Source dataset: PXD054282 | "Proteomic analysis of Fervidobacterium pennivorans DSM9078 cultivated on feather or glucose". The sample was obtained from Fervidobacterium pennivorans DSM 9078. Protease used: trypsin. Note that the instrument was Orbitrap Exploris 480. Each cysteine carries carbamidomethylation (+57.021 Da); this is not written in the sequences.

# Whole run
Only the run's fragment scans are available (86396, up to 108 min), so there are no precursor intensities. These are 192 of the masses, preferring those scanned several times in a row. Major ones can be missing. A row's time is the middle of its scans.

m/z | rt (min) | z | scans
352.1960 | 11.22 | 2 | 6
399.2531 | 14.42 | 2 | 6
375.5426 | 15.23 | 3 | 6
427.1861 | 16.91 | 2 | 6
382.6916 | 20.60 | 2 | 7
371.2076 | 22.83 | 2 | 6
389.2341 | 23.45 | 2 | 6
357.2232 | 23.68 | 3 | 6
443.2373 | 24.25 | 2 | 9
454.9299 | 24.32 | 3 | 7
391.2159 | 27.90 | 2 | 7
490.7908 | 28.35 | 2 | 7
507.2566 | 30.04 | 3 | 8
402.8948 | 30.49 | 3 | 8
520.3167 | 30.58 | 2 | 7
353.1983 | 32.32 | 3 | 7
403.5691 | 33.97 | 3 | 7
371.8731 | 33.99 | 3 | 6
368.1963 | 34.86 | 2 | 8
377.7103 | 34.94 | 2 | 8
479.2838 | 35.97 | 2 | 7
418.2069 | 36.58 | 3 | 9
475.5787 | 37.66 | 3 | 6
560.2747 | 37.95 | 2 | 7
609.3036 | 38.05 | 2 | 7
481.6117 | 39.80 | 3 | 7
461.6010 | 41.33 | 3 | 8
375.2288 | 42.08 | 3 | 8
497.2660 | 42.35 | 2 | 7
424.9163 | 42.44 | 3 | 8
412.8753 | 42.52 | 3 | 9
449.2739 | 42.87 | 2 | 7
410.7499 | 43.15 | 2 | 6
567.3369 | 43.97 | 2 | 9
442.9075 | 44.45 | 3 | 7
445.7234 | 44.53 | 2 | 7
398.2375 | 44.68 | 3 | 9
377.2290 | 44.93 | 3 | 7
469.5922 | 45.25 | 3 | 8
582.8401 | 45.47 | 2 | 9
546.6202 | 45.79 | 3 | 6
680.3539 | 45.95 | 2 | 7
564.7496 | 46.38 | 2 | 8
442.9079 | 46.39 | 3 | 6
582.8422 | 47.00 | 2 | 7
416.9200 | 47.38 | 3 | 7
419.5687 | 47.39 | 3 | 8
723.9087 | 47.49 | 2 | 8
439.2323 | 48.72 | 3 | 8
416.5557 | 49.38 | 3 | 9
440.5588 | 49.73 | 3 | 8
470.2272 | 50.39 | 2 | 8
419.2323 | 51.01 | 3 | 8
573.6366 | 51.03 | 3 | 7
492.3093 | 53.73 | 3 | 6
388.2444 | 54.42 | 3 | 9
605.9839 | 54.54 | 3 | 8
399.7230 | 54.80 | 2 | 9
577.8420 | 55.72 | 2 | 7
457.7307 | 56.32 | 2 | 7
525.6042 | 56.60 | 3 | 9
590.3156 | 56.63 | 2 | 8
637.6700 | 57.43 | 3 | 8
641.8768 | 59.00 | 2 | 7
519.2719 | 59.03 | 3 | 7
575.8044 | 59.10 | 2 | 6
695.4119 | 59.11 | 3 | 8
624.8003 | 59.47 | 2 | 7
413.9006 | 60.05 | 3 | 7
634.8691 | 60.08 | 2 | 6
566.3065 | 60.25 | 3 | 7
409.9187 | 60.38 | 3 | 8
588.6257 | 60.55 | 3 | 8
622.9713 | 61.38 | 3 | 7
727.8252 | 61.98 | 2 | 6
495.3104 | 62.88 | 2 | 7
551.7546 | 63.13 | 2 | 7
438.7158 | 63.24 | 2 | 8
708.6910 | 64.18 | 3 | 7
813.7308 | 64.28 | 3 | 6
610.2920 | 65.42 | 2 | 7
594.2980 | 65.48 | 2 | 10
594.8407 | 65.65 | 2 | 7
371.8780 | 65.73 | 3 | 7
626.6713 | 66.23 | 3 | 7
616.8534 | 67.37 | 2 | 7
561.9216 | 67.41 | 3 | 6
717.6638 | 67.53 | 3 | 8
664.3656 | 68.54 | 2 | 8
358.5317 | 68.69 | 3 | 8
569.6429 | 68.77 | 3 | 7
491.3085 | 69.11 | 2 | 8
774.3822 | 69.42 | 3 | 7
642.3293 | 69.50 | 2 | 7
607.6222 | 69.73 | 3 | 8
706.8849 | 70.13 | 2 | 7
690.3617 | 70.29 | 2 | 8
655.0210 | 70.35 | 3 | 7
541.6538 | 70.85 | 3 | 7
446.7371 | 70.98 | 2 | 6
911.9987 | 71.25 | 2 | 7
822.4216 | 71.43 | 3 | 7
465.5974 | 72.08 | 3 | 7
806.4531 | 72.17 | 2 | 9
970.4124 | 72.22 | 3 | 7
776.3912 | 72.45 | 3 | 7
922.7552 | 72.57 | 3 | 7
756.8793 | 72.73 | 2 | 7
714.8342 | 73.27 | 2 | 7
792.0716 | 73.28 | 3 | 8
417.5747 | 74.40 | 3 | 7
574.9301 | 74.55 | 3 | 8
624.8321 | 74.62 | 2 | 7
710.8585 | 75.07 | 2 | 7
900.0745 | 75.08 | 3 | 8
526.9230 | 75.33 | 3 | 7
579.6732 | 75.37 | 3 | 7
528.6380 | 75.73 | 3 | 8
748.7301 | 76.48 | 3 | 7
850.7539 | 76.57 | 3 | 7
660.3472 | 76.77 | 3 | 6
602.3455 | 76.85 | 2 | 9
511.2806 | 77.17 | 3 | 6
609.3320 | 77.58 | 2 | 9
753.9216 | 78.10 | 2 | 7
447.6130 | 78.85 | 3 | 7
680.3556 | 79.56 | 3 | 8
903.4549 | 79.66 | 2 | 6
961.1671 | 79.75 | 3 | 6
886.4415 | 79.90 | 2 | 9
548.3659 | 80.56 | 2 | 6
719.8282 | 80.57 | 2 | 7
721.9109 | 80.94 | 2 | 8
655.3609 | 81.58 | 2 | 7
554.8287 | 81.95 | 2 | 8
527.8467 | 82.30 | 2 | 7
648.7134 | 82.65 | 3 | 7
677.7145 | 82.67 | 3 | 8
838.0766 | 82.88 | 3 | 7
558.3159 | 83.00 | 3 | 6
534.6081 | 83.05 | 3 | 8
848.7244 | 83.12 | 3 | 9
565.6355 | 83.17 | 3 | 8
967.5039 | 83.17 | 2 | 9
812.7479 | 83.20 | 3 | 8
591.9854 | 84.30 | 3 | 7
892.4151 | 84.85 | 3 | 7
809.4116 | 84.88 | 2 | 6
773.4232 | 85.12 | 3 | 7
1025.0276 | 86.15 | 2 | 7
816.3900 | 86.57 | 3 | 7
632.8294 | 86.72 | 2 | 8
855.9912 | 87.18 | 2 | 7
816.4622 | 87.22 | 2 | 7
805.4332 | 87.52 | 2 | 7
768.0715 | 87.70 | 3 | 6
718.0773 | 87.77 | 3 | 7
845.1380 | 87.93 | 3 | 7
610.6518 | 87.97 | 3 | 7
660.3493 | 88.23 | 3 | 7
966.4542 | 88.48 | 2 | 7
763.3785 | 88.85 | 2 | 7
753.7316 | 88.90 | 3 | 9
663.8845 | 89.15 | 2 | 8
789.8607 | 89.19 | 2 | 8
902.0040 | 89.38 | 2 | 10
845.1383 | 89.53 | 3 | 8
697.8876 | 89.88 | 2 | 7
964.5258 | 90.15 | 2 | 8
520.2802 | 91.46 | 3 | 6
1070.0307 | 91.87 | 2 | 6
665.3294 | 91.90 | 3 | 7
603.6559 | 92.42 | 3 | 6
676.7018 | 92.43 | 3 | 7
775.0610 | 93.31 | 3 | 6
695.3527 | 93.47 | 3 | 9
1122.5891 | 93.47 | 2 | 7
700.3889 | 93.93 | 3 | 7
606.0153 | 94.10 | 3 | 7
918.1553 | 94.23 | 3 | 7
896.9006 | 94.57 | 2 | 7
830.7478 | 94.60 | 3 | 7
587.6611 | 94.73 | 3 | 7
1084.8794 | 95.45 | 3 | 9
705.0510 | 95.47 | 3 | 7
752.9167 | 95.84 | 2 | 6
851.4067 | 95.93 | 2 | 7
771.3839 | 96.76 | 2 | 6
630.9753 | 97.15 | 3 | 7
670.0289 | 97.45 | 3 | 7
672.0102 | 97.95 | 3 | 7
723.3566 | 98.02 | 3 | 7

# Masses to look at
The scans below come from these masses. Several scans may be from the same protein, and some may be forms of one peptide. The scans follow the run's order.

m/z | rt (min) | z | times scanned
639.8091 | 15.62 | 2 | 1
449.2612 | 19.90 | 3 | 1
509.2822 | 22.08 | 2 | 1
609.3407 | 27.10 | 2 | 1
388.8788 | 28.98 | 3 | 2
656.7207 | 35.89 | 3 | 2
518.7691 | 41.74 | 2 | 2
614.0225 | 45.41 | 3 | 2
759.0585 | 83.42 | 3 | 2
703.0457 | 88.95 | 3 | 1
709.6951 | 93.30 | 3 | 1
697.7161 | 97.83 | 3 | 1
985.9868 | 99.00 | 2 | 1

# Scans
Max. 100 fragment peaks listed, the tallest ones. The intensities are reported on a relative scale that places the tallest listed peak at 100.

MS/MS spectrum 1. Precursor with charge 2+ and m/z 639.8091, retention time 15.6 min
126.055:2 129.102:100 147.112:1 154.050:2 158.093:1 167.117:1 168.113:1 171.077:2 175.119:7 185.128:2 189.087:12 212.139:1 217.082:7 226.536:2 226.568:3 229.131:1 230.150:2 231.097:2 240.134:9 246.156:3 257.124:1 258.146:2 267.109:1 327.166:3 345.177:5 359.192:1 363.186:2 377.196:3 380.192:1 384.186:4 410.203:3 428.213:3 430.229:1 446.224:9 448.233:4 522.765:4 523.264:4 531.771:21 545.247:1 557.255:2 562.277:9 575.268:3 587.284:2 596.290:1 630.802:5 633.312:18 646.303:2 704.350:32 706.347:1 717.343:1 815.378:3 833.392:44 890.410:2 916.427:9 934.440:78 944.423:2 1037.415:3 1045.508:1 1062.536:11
Labelled peaks: 175.12 -> y1; 246.16 -> y2; 377.20 -> y3; 448.23 -> y4; 562.28 -> y5; 633.31 -> y6; 704.35 -> y7; 833.39 -> y8; 934.44 -> y9; 1062.54 -> y10; 531.77 -> y10²⁺; 596.29 -> y11²⁺; 217.08 -> b2; 345.18 -> b3; 446.22 -> b4; 575.27 -> b5; 646.30 -> b6; 717.34 -> b7; 158.09 -> y1-NH3; 229.13 -> y2-NH3; 545.25 -> y5-NH3; 815.38 -> y8-H2O; 916.43 -> y9-H2O; 1045.51 -> y10-NH3; 522.77 -> y10-H2O²⁺; 587.28 -> y11-H2O²⁺; 327.17 -> b3-H2O; 428.21 -> b4-H2O; 557.26 -> b5-H2O; 189.09 -> a2; 630.80 -> p-H2O²⁺; 212.14 -> int KT-H2O; 230.15 -> int KT; 231.10 -> int TE; 240.13 -> int EK-H2O; 257.12 -> int AAN; 258.15 -> int EK; 359.19 -> int EKT; 430.23 -> int KTEA; 523.26 -> y10-H2O²⁺ isotope
Possible peptides:
1) SEKTEAANAMAR - 0.99
Source protein: Amino acid/amide ABC transporter substrate-binding protein, HAAT family (Ferpe_1497, H9UDH3)

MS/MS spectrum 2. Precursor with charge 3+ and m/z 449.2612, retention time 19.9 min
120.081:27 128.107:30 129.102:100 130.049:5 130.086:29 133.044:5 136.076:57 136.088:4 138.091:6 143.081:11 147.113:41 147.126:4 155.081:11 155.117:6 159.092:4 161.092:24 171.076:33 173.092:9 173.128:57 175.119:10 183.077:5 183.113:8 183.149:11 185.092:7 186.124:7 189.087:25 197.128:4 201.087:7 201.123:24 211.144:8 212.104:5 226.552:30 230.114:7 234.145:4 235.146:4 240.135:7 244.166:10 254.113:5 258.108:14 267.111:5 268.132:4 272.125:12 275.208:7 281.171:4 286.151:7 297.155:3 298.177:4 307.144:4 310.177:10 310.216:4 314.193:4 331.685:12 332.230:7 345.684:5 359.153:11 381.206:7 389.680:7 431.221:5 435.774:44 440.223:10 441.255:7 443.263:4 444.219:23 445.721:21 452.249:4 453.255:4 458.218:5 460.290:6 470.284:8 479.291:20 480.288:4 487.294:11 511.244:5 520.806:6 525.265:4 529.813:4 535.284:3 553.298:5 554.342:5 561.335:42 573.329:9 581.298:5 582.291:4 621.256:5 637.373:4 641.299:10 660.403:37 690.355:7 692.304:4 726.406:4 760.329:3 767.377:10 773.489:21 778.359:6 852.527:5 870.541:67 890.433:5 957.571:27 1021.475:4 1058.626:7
Labelled peaks: 147.11 -> y1; 275.21 -> y2; 332.23 -> y3; 460.29 -> y4; 561.34 -> y5; 281.17 -> y5²⁺; 660.40 -> y6; 773.49 -> y7; 870.54 -> y8; 435.77 -> y8²⁺; 957.57 -> y9; 479.29 -> y9²⁺; 1058.63 -> y10; 529.81 -> y10²⁺; 573.33 -> y11²⁺; 201.12 -> b2; 129.10 -> y1-H2O; 130.09 -> y1-NH3; 852.53 -> y8-H2O; 470.28 -> y9-H2O²⁺; 520.81 -> y10-H2O²⁺; 183.11 -> b2-H2O; 173.13 -> a2; 298.18 -> int SPL
Possible peptides:
1) VTSTSPLVTQGKK - 0.99
Source protein: Amino acid/amide ABC transporter substrate-binding protein, HAAT family (Ferpe_1497, H9UDH3)

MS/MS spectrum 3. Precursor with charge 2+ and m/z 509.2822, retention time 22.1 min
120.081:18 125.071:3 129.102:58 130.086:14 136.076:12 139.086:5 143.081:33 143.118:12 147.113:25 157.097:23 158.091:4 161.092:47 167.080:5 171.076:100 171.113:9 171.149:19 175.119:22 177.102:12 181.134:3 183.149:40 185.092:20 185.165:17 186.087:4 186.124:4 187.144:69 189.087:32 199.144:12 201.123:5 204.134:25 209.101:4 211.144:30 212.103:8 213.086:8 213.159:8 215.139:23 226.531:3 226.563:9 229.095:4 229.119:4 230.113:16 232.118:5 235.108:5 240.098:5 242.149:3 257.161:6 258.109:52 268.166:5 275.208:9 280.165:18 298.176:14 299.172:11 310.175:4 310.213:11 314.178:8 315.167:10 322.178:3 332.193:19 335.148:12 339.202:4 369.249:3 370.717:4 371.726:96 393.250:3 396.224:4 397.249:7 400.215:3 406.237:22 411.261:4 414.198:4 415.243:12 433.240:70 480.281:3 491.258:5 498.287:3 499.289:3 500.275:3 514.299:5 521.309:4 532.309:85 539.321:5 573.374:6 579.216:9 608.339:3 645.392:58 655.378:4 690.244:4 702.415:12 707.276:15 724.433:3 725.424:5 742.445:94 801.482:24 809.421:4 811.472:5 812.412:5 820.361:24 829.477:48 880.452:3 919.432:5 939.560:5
Labelled peaks: 147.11 -> y1; 204.13 -> y2; 332.19 -> y3; 433.24 -> y4; 532.31 -> y5; 645.39 -> y6; 742.45 -> y7; 371.73 -> y7²⁺; 829.48 -> y8; 415.24 -> y8²⁺; 189.09 -> b2; 129.10 -> y1-H2O; 130.09 -> y1-NH3; 186.12 -> y2-H2O; 315.17 -> y3-NH3; 514.30 -> y5-H2O; 724.43 -> y7-H2O; 725.42 -> y7-NH3; 811.47 -> y8-H2O; 406.24 -> y8-H2O²⁺; 171.08 -> b2-H2O; 258.11 -> b3-H2O; 161.09 -> a2; 500.28 -> p-H2O²⁺; 157.10 -> int SP-CO; 158.09 -> int QG-CO; 167.08 -> int SP-H2O; 183.15 -> int PL-CO; 185.09 -> int SP; 185.17 -> int LV-CO; 186.09 -> int QG; 201.12 -> int VT; 211.14 -> int PL; 212.10 -> int TQ-H2O; 213.16 -> int LV; 230.11 -> int TQ; 280.17 -> int SPL-H2O; 298.18 -> int SPL; 310.21 -> int PLV; 411.26 -> int PLVT; 539.32 -> int PLVTQ
Possible peptides:
1) STSPLVTQGK - 0.99
Source protein: Amino acid/amide ABC transporter substrate-binding protein, HAAT family (Ferpe_1497, H9UDH3)

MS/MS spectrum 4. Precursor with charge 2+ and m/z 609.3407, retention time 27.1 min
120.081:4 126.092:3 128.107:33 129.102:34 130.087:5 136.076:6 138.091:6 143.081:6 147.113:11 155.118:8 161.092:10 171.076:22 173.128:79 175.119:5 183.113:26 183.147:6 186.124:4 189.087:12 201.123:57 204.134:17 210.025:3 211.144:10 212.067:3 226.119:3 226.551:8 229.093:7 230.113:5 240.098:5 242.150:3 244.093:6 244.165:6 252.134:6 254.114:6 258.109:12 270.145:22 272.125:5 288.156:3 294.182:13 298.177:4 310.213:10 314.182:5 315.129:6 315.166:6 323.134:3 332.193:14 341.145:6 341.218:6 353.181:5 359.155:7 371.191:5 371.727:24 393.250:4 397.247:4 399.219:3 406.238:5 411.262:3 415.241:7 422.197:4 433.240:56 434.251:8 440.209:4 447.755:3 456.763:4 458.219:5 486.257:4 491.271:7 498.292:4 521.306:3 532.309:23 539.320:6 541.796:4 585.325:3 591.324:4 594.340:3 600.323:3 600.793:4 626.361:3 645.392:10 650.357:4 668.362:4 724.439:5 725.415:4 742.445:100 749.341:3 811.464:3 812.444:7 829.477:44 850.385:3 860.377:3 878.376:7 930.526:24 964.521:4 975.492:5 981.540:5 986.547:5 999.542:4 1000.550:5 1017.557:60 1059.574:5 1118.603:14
Against scan 2, the neutral mass is about 128.09 Da lighter. The peaks in common include scan 2's b2 and y1. Shifted by that mass: scan 2's y3 to 204.13 (y2 here), y4 to 332.19 (y3 here), y5 to 433.24 (y4 here), y6 to 532.31 (y5 here), y7 to 645.39 (y6 here).
Labelled peaks: 147.11 -> y1; 204.13 -> y2; 332.19 -> y3; 433.24 -> y4; 532.31 -> y5; 645.39 -> y6; 742.45 -> y7; 371.73 -> y7²⁺; 829.48 -> y8; 415.24 -> y8²⁺; 930.53 -> y9; 1017.56 -> y10; 1118.60 -> y11; 201.12 -> b2; 288.16 -> b3; 129.10 -> y1-H2O; 130.09 -> y1-NH3; 186.12 -> y2-H2O; 314.18 -> y3-H2O; 315.17 -> y3-NH3; 724.44 -> y7-H2O; 725.42 -> y7-NH3; 811.46 -> y8-H2O; 812.44 -> y8-NH3; 406.24 -> y8-H2O²⁺; 456.76 -> y9-H2O²⁺; 999.54 -> y10-H2O; 183.11 -> b2-H2O; 270.15 -> b3-H2O; 371.19 -> b4-H2O; 668.36 -> b7-H2O; 173.13 -> a2; 161.09 -> int TS-CO; 171.08 -> int TS-H2O; 183.15 -> int PL-CO; 189.09 -> int TS; 211.14 -> int PL; 230.11 -> int TQ; 298.18 -> int SPL; 310.21 -> int PLV; 397.25 -> int SPLV; 411.26 -> int PLVT; 539.32 -> int PLVTQ; 1000.55 -> y10-H2O isotope
Possible peptides:
1) VTSTSPLVTQGK - 0.99
Source protein: Amino acid/amide ABC transporter substrate-binding protein, HAAT family (Ferpe_1497, H9UDH3)

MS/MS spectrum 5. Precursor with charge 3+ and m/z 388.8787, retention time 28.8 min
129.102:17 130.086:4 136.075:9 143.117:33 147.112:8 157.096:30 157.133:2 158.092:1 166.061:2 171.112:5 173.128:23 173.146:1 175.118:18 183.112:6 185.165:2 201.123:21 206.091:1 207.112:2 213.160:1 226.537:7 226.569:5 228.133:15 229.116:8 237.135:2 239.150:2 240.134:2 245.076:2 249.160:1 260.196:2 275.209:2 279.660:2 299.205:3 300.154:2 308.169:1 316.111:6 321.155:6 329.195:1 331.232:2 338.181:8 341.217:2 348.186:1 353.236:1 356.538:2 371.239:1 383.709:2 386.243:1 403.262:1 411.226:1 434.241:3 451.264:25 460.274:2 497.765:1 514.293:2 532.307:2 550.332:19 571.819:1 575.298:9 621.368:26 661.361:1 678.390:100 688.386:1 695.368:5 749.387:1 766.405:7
Labelled peaks: 147.11 -> y1; 275.21 -> y2; 403.26 -> y3; 532.31 -> y4; 695.37 -> y5; 348.19 -> y5²⁺; 766.41 -> y6; 383.71 -> y6²⁺; 497.77 -> y8²⁺; 171.11 -> b2; 129.10 -> y1-H2O; 130.09 -> y1-NH3; 386.24 -> y3-NH3; 514.29 -> y4-H2O; 749.39 -> y6-NH3; 143.12 -> a2; 136.08 -> immonium Y
Possible peptides:
1) GIDLAYEQKK - 0.99
Source protein: Amino acid/amide ABC transporter substrate-binding protein, HAAT family (Ferpe_1497, H9UDH3)

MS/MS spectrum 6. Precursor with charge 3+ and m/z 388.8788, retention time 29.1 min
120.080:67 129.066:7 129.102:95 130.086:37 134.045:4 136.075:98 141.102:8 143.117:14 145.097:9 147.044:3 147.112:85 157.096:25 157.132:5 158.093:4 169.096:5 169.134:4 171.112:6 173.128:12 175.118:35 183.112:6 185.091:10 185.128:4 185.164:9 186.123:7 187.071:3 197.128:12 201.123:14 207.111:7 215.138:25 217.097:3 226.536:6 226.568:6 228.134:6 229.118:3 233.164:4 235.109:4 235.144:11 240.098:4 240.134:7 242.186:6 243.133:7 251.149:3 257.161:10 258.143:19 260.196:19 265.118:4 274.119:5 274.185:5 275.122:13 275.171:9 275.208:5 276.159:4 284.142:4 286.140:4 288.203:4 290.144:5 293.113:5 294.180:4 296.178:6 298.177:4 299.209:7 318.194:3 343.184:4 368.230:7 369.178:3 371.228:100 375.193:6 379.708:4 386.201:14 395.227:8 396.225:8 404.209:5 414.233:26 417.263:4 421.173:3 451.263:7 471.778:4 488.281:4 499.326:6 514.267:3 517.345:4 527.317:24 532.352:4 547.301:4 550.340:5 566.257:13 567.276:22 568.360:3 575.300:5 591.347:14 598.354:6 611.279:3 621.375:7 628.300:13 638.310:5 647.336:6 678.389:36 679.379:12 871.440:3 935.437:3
Labelled peaks: 147.11 -> y1; 275.17 -> y2; 404.21 -> y3; 567.28 -> y4; 284.14 -> y4²⁺; 638.31 -> y5; 186.12 -> b2; 299.21 -> b3; 414.23 -> b4; 527.32 -> b5; 598.35 -> b6; 129.10 -> y1-H2O; 130.09 -> y1-NH3; 257.16 -> y2-H2O; 258.14 -> y2-NH3; 386.20 -> y3-H2O; 169.10 -> b2-NH3; 141.10 -> b3-H2O²⁺; 396.23 -> b4-H2O; 499.33 -> a5; 286.14 -> int GID; 421.17 -> int YEQ; 136.08 -> immonium Y
Possible peptides:
1) KGIDLAYEQK - 0.99
Source protein: Amino acid/amide ABC transporter substrate-binding protein, HAAT family (Ferpe_1497, H9UDH3)

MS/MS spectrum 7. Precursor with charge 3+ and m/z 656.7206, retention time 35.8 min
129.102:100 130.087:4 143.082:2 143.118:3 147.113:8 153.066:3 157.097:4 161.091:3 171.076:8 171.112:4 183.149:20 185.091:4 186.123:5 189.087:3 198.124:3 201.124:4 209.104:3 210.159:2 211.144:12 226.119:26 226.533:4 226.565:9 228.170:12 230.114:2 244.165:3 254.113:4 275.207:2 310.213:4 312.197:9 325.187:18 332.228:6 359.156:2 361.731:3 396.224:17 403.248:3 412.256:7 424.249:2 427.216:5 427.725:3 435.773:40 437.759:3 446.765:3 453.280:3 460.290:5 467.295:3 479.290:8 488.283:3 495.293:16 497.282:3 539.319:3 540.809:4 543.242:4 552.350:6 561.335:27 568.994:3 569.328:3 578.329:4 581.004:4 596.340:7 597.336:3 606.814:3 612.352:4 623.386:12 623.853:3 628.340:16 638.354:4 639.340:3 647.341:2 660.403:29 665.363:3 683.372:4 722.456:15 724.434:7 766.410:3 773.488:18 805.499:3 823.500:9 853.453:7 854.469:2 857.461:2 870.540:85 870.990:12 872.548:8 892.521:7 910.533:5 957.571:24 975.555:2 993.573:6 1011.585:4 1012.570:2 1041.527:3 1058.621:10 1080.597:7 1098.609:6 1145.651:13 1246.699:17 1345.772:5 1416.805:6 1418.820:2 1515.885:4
Against scan 2, the neutral mass is about 622.38 Da heavier. The peaks in common include that scan's y5, y6, y7, y8, y8²⁺, y9, y9²⁺ and y10. Shifted by that mass: that scan's b2 to 823.50 (b8 here).
Labelled peaks: 147.11 -> y1; 275.21 -> y2; 332.23 -> y3; 460.29 -> y4; 561.34 -> y5; 660.40 -> y6; 773.49 -> y7; 870.54 -> y8; 435.77 -> y8²⁺; 957.57 -> y9; 479.29 -> y9²⁺; 1058.62 -> y10; 1145.65 -> y11; 1246.70 -> y12; 623.85 -> y12²⁺; 1345.77 -> y13; 1416.81 -> y14; 1515.89 -> y15; 870.99 -> y17²⁺; 581.00 -> y17³⁺; 228.17 -> b2; 453.28 -> b4; 552.35 -> b5; 623.39 -> b6; 312.20 -> b6²⁺; 722.46 -> b7; 361.73 -> b7²⁺; 823.50 -> b8; 412.26 -> b8²⁺; 910.53 -> b9; 1011.59 -> b10; 1098.61 -> b11; 129.10 -> y1-H2O; 130.09 -> y1-NH3; 210.16 -> b2-H2O; 211.14 -> b2-NH3; 805.50 -> b8-H2O; 403.25 -> b8-H2O²⁺; 892.52 -> b9-H2O; 446.77 -> b9-H2O²⁺; 993.57 -> b10-H2O; 1080.60 -> b11-H2O; 540.81 -> b11-H2O²⁺; 143.12 -> int VA-CO; 157.10 -> int SP-CO; 161.09 -> int TS-CO; 171.08 -> int TS-H2O; 171.11 -> int VA; 185.09 -> int SP; 186.12 -> int GK; 189.09 -> int TS; 198.12 -> int PQ-CO; 201.12 -> int VT; 226.12 -> int PQ; 230.11 -> int TQ; 310.21 -> int PLV; 325.19 -> int VPQ; 396.22 -> int PQVA; 495.29 -> int PQVAV; 539.32 -> int PLVTQ; 596.34 -> int PQVAVT
Possible peptides:
1) KVPQVAVTSTSPLVTQGKK - 0.99
Source protein: Amino acid/amide ABC transporter substrate-binding protein, HAAT family (Ferpe_1497, H9UDH3)

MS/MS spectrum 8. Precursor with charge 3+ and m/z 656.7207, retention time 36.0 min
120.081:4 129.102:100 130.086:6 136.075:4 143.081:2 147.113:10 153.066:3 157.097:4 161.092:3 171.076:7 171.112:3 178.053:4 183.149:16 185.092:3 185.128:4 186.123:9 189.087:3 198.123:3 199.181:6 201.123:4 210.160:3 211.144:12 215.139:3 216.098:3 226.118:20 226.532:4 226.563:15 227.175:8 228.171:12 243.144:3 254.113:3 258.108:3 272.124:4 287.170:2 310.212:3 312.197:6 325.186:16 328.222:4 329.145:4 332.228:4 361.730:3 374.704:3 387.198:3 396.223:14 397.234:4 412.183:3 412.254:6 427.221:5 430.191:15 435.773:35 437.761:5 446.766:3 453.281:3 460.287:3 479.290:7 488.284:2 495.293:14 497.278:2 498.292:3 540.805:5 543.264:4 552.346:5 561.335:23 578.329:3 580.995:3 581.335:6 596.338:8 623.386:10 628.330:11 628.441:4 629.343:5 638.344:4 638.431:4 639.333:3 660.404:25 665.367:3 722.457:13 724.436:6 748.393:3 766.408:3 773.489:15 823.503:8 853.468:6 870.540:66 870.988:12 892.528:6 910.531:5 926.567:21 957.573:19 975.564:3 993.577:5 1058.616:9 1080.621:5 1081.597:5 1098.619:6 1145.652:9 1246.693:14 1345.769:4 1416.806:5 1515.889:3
Same precursor as scan 7 and at about the same time. Recurring here: that scan's y9²⁺, y10, y11, y12, y13, y14, y17²⁺ and y17³⁺.
Labelled peaks: 147.11 -> y1; 332.23 -> y3; 460.29 -> y4; 561.34 -> y5; 660.40 -> y6; 773.49 -> y7; 870.54 -> y8; 435.77 -> y8²⁺; 957.57 -> y9; 479.29 -> y9²⁺; 1058.62 -> y10; 1145.65 -> y11; 1246.69 -> y12; 1345.77 -> y13; 1416.81 -> y14; 870.99 -> y17²⁺; 581.00 -> y17³⁺; 228.17 -> b2; 453.28 -> b4; 552.35 -> b5; 623.39 -> b6; 312.20 -> b6²⁺; 722.46 -> b7; 361.73 -> b7²⁺; 823.50 -> b8; 412.25 -> b8²⁺; 910.53 -> b9; 1098.62 -> b11; 129.10 -> y1-H2O; 130.09 -> y1-NH3; 210.16 -> b2-H2O; 211.14 -> b2-NH3; 892.53 -> b9-H2O; 446.77 -> b9-H2O²⁺; 993.58 -> b10-H2O; 1081.60 -> b11-NH3; 540.81 -> b11-H2O²⁺; 157.10 -> int SP-CO; 161.09 -> int TS-CO; 171.08 -> int TS-H2O; 171.11 -> int VA; 185.09 -> int SP; 186.12 -> int GK; 189.09 -> int TS; 198.12 -> int PQ-CO; 201.12 -> int VT; 226.12 -> int PQ; 310.21 -> int PLV; 325.19 -> int VPQ; 396.22 -> int PQVA; 495.29 -> int PQVAV; 596.34 -> int PQVAVT
Possible peptides:
1) KVPQVAVTSTSPLVTQGKK - 0.99
Source protein: Amino acid/amide ABC transporter substrate-binding protein, HAAT family (Ferpe_1497, H9UDH3)

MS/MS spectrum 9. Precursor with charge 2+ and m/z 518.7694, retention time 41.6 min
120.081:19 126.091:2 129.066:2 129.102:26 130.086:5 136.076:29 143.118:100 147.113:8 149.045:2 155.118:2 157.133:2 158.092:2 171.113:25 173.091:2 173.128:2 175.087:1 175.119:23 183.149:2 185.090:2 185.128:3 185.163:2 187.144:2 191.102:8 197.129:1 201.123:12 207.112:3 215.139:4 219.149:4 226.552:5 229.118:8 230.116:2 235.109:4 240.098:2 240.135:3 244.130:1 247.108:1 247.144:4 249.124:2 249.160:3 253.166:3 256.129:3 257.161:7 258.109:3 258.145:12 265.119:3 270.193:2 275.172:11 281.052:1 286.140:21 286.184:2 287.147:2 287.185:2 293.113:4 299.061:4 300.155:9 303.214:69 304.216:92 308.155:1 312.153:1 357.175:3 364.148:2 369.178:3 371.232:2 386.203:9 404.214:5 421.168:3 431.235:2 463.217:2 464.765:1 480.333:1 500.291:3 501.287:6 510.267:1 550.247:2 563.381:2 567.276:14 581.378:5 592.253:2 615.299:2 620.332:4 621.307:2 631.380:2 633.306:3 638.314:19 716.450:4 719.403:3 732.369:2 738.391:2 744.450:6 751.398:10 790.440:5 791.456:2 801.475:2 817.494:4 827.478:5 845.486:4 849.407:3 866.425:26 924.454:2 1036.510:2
Against scan 5, the neutral mass is about 128.09 Da lighter. Shared peaks include scan 5's b2 and y1. Moved by the same mass: scan 5's y3 to 275.17 (y2 here), y4 to 404.21 (y3 here), y5 to 567.28 (y4 here), y6 to 638.31 (y5 here).
Labelled peaks: 147.11 -> y1; 275.17 -> y2; 404.21 -> y3; 567.28 -> y4; 638.31 -> y5; 751.40 -> y6; 866.43 -> y7; 171.11 -> b2; 286.14 -> b3; 129.10 -> y1-H2O; 130.09 -> y1-NH3; 257.16 -> y2-H2O; 386.20 -> y3-H2O; 550.25 -> y4-NH3; 143.12 -> a2; 258.15 -> a3; 300.16 -> int DLA; 364.15 -> int AYE; 421.17 -> int YEQ; 463.22 -> int DLAY; 136.08 -> immonium Y
Possible peptides:
1) GIDLAYEQK - 0.99
Source protein: Amino acid/amide ABC transporter substrate-binding protein, HAAT family (Ferpe_1497, H9UDH3)

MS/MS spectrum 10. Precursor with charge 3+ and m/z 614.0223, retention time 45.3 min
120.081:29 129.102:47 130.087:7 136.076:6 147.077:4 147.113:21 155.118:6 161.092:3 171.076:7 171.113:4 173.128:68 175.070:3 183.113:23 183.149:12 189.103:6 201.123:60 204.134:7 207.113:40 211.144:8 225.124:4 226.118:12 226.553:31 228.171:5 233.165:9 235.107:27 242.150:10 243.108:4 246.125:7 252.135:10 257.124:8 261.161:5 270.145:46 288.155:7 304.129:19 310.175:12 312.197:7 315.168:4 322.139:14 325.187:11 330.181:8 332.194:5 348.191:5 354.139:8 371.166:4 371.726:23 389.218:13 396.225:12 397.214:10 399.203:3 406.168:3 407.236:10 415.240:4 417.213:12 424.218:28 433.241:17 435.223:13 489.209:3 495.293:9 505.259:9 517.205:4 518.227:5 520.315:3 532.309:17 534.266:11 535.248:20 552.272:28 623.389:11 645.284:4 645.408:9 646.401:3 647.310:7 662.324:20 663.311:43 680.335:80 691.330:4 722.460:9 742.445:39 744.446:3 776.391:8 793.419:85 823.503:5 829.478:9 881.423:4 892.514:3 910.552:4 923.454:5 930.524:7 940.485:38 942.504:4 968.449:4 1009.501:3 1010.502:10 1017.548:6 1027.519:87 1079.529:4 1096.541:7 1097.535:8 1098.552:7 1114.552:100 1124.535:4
Relative to scan 7, the neutral mass is about 128.09 Da lighter. Shared peaks include that scan's b2, b6, b6²⁺, b7, b8 and y1. Moved by the same mass: scan 7's y3 to 204.13 (y2 here), y4 to 332.19 (y3 here), y5 to 433.24 (y4 here), y6 to 532.31 (y5 here), y8 to 742.45 (y7 here).
Labelled peaks: 147.11 -> y1; 204.13 -> y2; 332.19 -> y3; 433.24 -> y4; 532.31 -> y5; 742.45 -> y7; 371.73 -> y7²⁺; 829.48 -> y8; 415.24 -> y8²⁺; 930.52 -> y9; 1017.55 -> y10; 228.17 -> b2; 623.39 -> b6; 312.20 -> b6²⁺; 722.46 -> b7; 823.50 -> b8; 129.10 -> y1-H2O; 130.09 -> y1-NH3; 315.17 -> y3-NH3; 211.14 -> b2-NH3
Possible peptides:
1) KVPQVAVTSTSPLVTQGK - 0.90
Source protein: Amino acid/amide ABC transporter substrate-binding protein, HAAT family (Ferpe_1497, H9UDH3)
Likely interfering peptide: ISSFIQQNYK, 2+, precursor 614.32. Ions: 201.12 -> b2; 288.16 -> b3; 310.18 -> y2; 424.22 -> y3; 435.22 -> b4; 680.34 -> y5; 793.42 -> y6; 940.49 -> y7; 1027.52 -> y8; 1114.55 -> y9

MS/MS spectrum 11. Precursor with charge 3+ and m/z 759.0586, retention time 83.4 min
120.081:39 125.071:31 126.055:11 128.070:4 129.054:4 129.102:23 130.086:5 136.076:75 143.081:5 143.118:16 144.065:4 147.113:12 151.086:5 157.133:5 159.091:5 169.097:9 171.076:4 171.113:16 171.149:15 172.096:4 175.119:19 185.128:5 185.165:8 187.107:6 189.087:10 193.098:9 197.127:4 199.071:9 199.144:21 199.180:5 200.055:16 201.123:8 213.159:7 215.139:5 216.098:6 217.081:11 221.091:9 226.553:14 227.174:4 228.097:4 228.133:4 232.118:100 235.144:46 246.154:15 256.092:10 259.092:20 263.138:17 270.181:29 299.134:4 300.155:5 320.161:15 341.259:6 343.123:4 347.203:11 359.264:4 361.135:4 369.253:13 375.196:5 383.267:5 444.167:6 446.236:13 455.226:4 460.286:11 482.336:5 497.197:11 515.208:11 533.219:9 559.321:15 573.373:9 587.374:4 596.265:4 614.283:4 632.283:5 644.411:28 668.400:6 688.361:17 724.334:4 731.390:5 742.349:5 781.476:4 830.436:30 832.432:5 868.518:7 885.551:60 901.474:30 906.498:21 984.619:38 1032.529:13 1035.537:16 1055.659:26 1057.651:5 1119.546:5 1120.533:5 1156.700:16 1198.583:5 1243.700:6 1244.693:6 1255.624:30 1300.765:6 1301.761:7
Labelled peaks: 175.12 -> y1; 246.15 -> y2; 375.20 -> y3; 446.24 -> y4; 559.32 -> y5; 688.36 -> y6; 830.44 -> y8; 901.47 -> y9; 1032.53 -> y10; 1119.55 -> y11; 199.14 -> b2; 270.18 -> b3; 369.25 -> b4; 482.34 -> b5; 668.40 -> b7; 781.48 -> b8; 868.52 -> b9; 171.15 -> a2; 300.16 -> int IGE; 383.27 -> int VAVI
Possible peptides:
1) VVAVIGEISSSNSMAAAEIAEAR - 0.99
Source protein: Amino acid/amide ABC transporter substrate-binding protein, HAAT family (Ferpe_1497, H9UDH3)
Likely interfering peptide: VYGYEFGDDLLVK, 2+, precursor 759.38. Ions: 147.11 -> y1; 263.14 -> b2; 320.16 -> b3; 359.26 -> y3; 587.37 -> y5; 906.50 -> y8; 1035.54 -> y9; 1255.62 -> y11

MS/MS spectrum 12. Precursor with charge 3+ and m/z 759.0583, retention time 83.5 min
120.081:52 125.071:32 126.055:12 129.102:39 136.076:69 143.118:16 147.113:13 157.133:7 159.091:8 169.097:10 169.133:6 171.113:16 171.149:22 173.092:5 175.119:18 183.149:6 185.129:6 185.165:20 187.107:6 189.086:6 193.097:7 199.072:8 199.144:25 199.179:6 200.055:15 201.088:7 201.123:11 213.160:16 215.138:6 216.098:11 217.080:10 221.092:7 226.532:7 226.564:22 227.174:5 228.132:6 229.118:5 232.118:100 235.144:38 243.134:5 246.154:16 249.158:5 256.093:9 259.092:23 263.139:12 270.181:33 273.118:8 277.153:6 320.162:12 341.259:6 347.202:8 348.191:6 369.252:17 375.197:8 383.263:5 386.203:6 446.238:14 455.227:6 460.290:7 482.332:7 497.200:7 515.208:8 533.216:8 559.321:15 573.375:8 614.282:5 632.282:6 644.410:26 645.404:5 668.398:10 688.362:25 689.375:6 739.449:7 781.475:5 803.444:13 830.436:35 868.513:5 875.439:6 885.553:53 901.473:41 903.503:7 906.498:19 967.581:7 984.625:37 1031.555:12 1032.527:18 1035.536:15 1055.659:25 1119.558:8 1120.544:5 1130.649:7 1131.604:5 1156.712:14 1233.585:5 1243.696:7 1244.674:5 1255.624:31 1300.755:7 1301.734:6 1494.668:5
Same precursor as scan 11 and at about the same time. Shared peaks include that scan's y3, y4, y5, y6, y8, y9, y10 and y11.
Labelled peaks: 175.12 -> y1; 246.15 -> y2; 375.20 -> y3; 446.24 -> y4; 559.32 -> y5; 688.36 -> y6; 830.44 -> y8; 901.47 -> y9; 1032.53 -> y10; 1119.56 -> y11; 1233.59 -> y12; 1494.67 -> y15; 199.14 -> b2; 270.18 -> b3; 369.25 -> b4; 482.33 -> b5; 668.40 -> b7; 781.48 -> b8; 868.51 -> b9; 171.15 -> a2; 383.26 -> int VAVI
Possible peptides:
1) VVAVIGEISSSNSMAAAEIAEAR - 0.99
Source protein: Amino acid/amide ABC transporter substrate-binding protein, HAAT family (Ferpe_1497, H9UDH3)
Likely interfering peptide: VYGYEFGDDLLVK, 2+, precursor 759.38. Ions: 147.11 -> y1; 263.14 -> b2; 320.16 -> b3; 906.50 -> y8; 1035.54 -> y9; 1255.62 -> y11

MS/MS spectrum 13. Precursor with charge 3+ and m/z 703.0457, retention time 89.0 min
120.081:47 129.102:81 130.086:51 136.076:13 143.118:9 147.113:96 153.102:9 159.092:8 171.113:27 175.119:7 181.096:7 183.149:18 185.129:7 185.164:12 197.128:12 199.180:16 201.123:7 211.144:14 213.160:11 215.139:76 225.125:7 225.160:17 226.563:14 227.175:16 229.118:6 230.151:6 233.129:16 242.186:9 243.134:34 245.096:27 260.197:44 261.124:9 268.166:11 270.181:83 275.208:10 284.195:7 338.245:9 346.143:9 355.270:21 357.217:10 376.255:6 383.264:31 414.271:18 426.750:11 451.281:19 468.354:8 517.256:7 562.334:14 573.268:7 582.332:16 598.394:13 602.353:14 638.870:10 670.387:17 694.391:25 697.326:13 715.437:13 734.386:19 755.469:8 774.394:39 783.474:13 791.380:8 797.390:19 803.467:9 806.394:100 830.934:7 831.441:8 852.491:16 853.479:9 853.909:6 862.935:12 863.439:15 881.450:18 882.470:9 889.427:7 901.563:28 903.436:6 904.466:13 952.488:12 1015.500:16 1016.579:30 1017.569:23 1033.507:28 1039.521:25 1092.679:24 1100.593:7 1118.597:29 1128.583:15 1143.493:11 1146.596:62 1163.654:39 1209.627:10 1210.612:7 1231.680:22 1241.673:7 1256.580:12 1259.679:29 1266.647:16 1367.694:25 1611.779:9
Labelled peaks: 147.11 -> y1; 275.21 -> y2; 376.26 -> y3; 562.33 -> y4; 734.39 -> y6; 881.45 -> y7; 952.49 -> y8; 1039.52 -> y9; 1209.63 -> y11; 1266.65 -> y12; 1367.69 -> y13; 1611.78 -> y15; 806.39 -> y15²⁺; 862.94 -> y16²⁺; 171.11 -> b2; 270.18 -> b3; 383.26 -> b4; 129.10 -> y1-H2O; 130.09 -> y1-NH3; 863.44 -> y7-H2O; 774.39 -> y15-CH4SO²⁺; 797.39 -> y15-H2O²⁺; 830.93 -> y16-CH4SO²⁺; 153.10 -> b2-H2O; 143.12 -> a2; 242.19 -> a3; 355.27 -> a4; 346.14 -> int PM[Oxidation]T; 573.27 -> int PM[Oxidation]TGGL; 120.08 -> immonium F; 159.09 -> immonium W; 831.44 -> y16-CH4SO²⁺ isotope
Possible peptides:
1) IGVLLPM[Oxidation]TGGLSAFGDWTKK - 0.99
Source protein: Amino acid/amide ABC transporter substrate-binding protein, HAAT family (Ferpe_1497, H9UDH3)
Likely interfering peptide: ATIAIATNM[Oxidation]IPIVIGAQPGLK, 3+, precursor 703.41. Ions: 260.20 -> y2; 414.27 -> y4; 670.39 -> y7; 783.47 -> y8; 1092.68 -> y11

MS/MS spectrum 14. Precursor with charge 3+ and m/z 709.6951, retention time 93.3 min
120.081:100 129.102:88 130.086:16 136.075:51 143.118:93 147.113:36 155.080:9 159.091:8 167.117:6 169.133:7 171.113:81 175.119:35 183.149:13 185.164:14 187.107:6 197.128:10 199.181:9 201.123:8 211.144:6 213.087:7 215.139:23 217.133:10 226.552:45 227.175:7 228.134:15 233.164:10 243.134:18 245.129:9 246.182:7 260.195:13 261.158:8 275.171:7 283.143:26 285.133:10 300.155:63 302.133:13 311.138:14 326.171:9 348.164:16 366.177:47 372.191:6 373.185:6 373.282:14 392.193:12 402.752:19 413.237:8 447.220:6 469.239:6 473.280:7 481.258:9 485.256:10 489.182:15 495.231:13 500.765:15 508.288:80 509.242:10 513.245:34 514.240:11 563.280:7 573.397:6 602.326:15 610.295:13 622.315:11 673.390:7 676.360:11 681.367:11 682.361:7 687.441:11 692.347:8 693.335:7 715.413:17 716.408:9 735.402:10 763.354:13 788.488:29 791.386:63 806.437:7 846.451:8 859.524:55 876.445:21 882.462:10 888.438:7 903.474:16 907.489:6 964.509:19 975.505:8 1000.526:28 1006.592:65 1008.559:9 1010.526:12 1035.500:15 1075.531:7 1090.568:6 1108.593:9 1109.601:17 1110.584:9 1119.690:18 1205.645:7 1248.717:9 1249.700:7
Labelled peaks: 147.11 -> y1; 275.17 -> y3; 622.32 -> y6; 735.40 -> y7; 806.44 -> y8; 907.49 -> y9; 964.51 -> y10; 563.28 -> b4; 676.36 -> b5; 791.39 -> b6; 888.44 -> b7; 1035.50 -> b8; 129.10 -> y1-H2O; 130.09 -> y1-NH3; 187.11 -> y2-NH3; 1075.53 -> y11-NH3; 120.08 -> b2-NH3²⁺
Possible peptides:
1) RVCFIDPFQGTALAEFAGK - 0.99
Source protein: Amino acid/amide ABC transporter substrate-binding protein, HAAT family (Ferpe_1497, H9UDH3)

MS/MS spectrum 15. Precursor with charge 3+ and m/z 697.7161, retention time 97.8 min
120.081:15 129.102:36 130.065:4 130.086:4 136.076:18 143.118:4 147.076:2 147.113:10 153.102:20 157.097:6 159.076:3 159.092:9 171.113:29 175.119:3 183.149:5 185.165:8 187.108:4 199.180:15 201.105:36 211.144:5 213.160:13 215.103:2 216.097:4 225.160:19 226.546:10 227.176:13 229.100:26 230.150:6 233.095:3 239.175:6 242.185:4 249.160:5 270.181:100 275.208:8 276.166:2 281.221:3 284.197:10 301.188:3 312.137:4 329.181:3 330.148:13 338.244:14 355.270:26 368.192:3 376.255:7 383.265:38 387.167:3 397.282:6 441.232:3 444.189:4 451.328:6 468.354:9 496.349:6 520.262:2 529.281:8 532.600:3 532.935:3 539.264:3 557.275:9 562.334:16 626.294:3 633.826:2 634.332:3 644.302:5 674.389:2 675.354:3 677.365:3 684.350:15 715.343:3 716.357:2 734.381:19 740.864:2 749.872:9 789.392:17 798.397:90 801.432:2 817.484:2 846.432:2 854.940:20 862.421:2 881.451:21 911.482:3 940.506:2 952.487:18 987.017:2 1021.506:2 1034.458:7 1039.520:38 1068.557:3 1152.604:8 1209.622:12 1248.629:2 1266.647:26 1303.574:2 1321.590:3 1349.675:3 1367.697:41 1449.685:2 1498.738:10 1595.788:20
Relative to scan 13, this peptide measures about 15.99 Da lighter. The peaks in common include that scan's y4, y6, y7, y8, y9, y11, y12 and y13. Moved by the same mass, divided by the ion's charge: that scan's y15 to 1595.79, y15²⁺ to 798.40, y16²⁺ to 854.94.
Labelled peaks: 147.11 -> y1; 275.21 -> y2; 376.26 -> y3; 562.33 -> y4; 677.37 -> y5; 734.38 -> y6; 881.45 -> y7; 441.23 -> y7²⁺; 952.49 -> y8; 1039.52 -> y9; 520.26 -> y9²⁺; 1152.60 -> y10; 1209.62 -> y11; 1266.65 -> y12; 633.83 -> y12²⁺; 1367.70 -> y13; 684.35 -> y13²⁺; 1498.74 -> y14; 749.87 -> y14²⁺; 1595.79 -> y15; 798.40 -> y15²⁺; 854.94 -> y16²⁺; 911.48 -> y17²⁺; 171.11 -> b2; 270.18 -> b3; 383.27 -> b4; 496.35 -> b5; 129.10 -> y1-H2O; 130.09 -> y1-NH3; 1021.51 -> y9-H2O; 1248.63 -> y12-H2O; 1349.68 -> y13-H2O; 740.86 -> y14-H2O²⁺; 789.39 -> y15-H2O²⁺; 846.43 -> y16-NH3²⁺; 153.10 -> b2-H2O; 143.12 -> a2; 242.19 -> a3; 355.27 -> a4; 468.35 -> a5; 157.10 -> int GV; 159.08 -> int TG; 183.15 -> int LP-CO; 185.17 -> int VL-CO; 199.18 -> int LL-CO; 201.11 -> int PM-CO; 211.14 -> int LP; 213.16 -> int VL; 216.10 -> int TGG; 227.18 -> int LL; 229.10 -> int PM; 230.15 -> int TK; 233.10 -> int MT; 312.14 -> int PMT-H2O; 329.18 -> int TGGL; 330.15 -> int PMT; 387.17 -> int PMTG; 444.19 -> int PMTGG; 557.28 -> int PMTGGL; 120.08 -> immonium F; 159.09 -> immonium W; 634.33 -> y12²⁺ isotope
Possible peptides:
1) IGVLLPMTGGLSAFGDWTKK - 0.99
Source protein: Amino acid/amide ABC transporter substrate-binding protein, HAAT family (Ferpe_1497, H9UDH3)

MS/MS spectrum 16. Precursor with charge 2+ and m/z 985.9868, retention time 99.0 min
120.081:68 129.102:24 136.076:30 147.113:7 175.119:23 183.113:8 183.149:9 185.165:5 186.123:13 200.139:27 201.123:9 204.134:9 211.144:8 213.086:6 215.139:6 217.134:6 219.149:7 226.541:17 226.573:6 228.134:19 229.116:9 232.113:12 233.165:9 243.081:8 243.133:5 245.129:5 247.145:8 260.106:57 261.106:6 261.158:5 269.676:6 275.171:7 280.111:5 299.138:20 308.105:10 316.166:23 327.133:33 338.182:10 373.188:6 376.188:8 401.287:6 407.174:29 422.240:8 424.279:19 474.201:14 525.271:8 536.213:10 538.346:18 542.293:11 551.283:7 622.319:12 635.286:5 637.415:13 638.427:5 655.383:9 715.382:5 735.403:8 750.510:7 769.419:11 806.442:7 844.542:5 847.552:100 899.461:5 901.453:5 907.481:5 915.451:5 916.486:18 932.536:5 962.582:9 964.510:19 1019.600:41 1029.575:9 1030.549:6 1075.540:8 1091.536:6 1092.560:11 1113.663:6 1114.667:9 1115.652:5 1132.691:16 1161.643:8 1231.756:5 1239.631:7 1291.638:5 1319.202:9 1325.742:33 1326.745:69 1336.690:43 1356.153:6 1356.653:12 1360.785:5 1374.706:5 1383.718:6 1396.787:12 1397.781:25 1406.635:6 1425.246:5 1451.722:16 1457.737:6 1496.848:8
Against scan 14, the neutral mass is about 156.10 Da lighter. Recurring here: that scan's y1, y3, y6, y7, y8, y9 and y10. Moved by the same mass: scan 14's b4 to 407.17 (b3 here), b6 to 635.29 (b5 here).
Labelled peaks: 147.11 -> y1; 204.13 -> y2; 275.17 -> y3; 422.24 -> y4; 551.28 -> y5; 622.32 -> y6; 735.40 -> y7; 806.44 -> y8; 907.48 -> y9; 964.51 -> y10; 1092.56 -> y11; 1239.63 -> y12; 1336.69 -> y13; 1451.72 -> y14; 260.11 -> b2; 407.17 -> b3; 635.29 -> b5; 129.10 -> y1-H2O; 186.12 -> y2-H2O; 1075.54 -> y11-NH3; 232.11 -> a2; 373.19 -> int PFQ; 376.19 -> int FID; 536.21 -> int CFID; 120.08 -> immonium F
Possible peptides:
1) VCFIDPFQGTALAEFAGK - 0.99
Source protein: Amino acid/amide ABC transporter substrate-binding protein, HAAT family (Ferpe_1497, H9UDH3)

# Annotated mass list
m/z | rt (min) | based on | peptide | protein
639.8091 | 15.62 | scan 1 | SEKTEAANAMAR | Amino acid/amide ABC transporter substrate-binding protein, HAAT family (H9UDH3)
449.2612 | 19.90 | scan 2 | VTSTSPLVTQGKK | Amino acid/amide ABC transporter substrate-binding protein, HAAT family (H9UDH3)
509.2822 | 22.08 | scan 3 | STSPLVTQGK | Amino acid/amide ABC transporter substrate-binding protein, HAAT family (H9UDH3)
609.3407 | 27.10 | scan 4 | VTSTSPLVTQGK | Amino acid/amide ABC transporter substrate-binding protein, HAAT family (H9UDH3)
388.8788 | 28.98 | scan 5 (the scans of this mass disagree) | GIDLAYEQKK | Amino acid/amide ABC transporter substrate-binding protein, HAAT family (H9UDH3)
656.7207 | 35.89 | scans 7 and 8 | KVPQVAVTSTSPLVTQGKK | Amino acid/amide ABC transporter substrate-binding protein, HAAT family (H9UDH3)
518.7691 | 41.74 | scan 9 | GIDLAYEQK | Amino acid/amide ABC transporter substrate-binding protein, HAAT family (H9UDH3)
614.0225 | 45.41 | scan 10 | KVPQVAVTSTSPLVTQGK | Amino acid/amide ABC transporter substrate-binding protein, HAAT family (H9UDH3)
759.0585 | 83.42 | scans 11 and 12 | VVAVIGEISSSNSMAAAEIAEAR | Amino acid/amide ABC transporter substrate-binding protein, HAAT family (H9UDH3)
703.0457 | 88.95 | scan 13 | IGVLLPM[Oxidation]TGGLSAFGDWTKK | Amino acid/amide ABC transporter substrate-binding protein, HAAT family (H9UDH3)
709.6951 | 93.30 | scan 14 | RVCFIDPFQGTALAEFAGK | Amino acid/amide ABC transporter substrate-binding protein, HAAT family (H9UDH3)
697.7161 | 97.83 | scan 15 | IGVLLPMTGGLSAFGDWTKK | Amino acid/amide ABC transporter substrate-binding protein, HAAT family (H9UDH3)
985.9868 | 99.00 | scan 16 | VCFIDPFQGTALAEFAGK | Amino acid/amide ABC transporter substrate-binding protein, HAAT family (H9UDH3)

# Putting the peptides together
- Scans 1, 2, 3, 4, 5, 6, 7, 8, 9, 10, 11, 12, 13, 14, 15 and 16: 13 peptides of Amino acid/amide ABC transporter substrate-binding protein, HAAT family (Ferpe_1497, H9UDH3). These scans cover residues 22-51, 67-78, 85-126 and 130-148 of its 370 residues.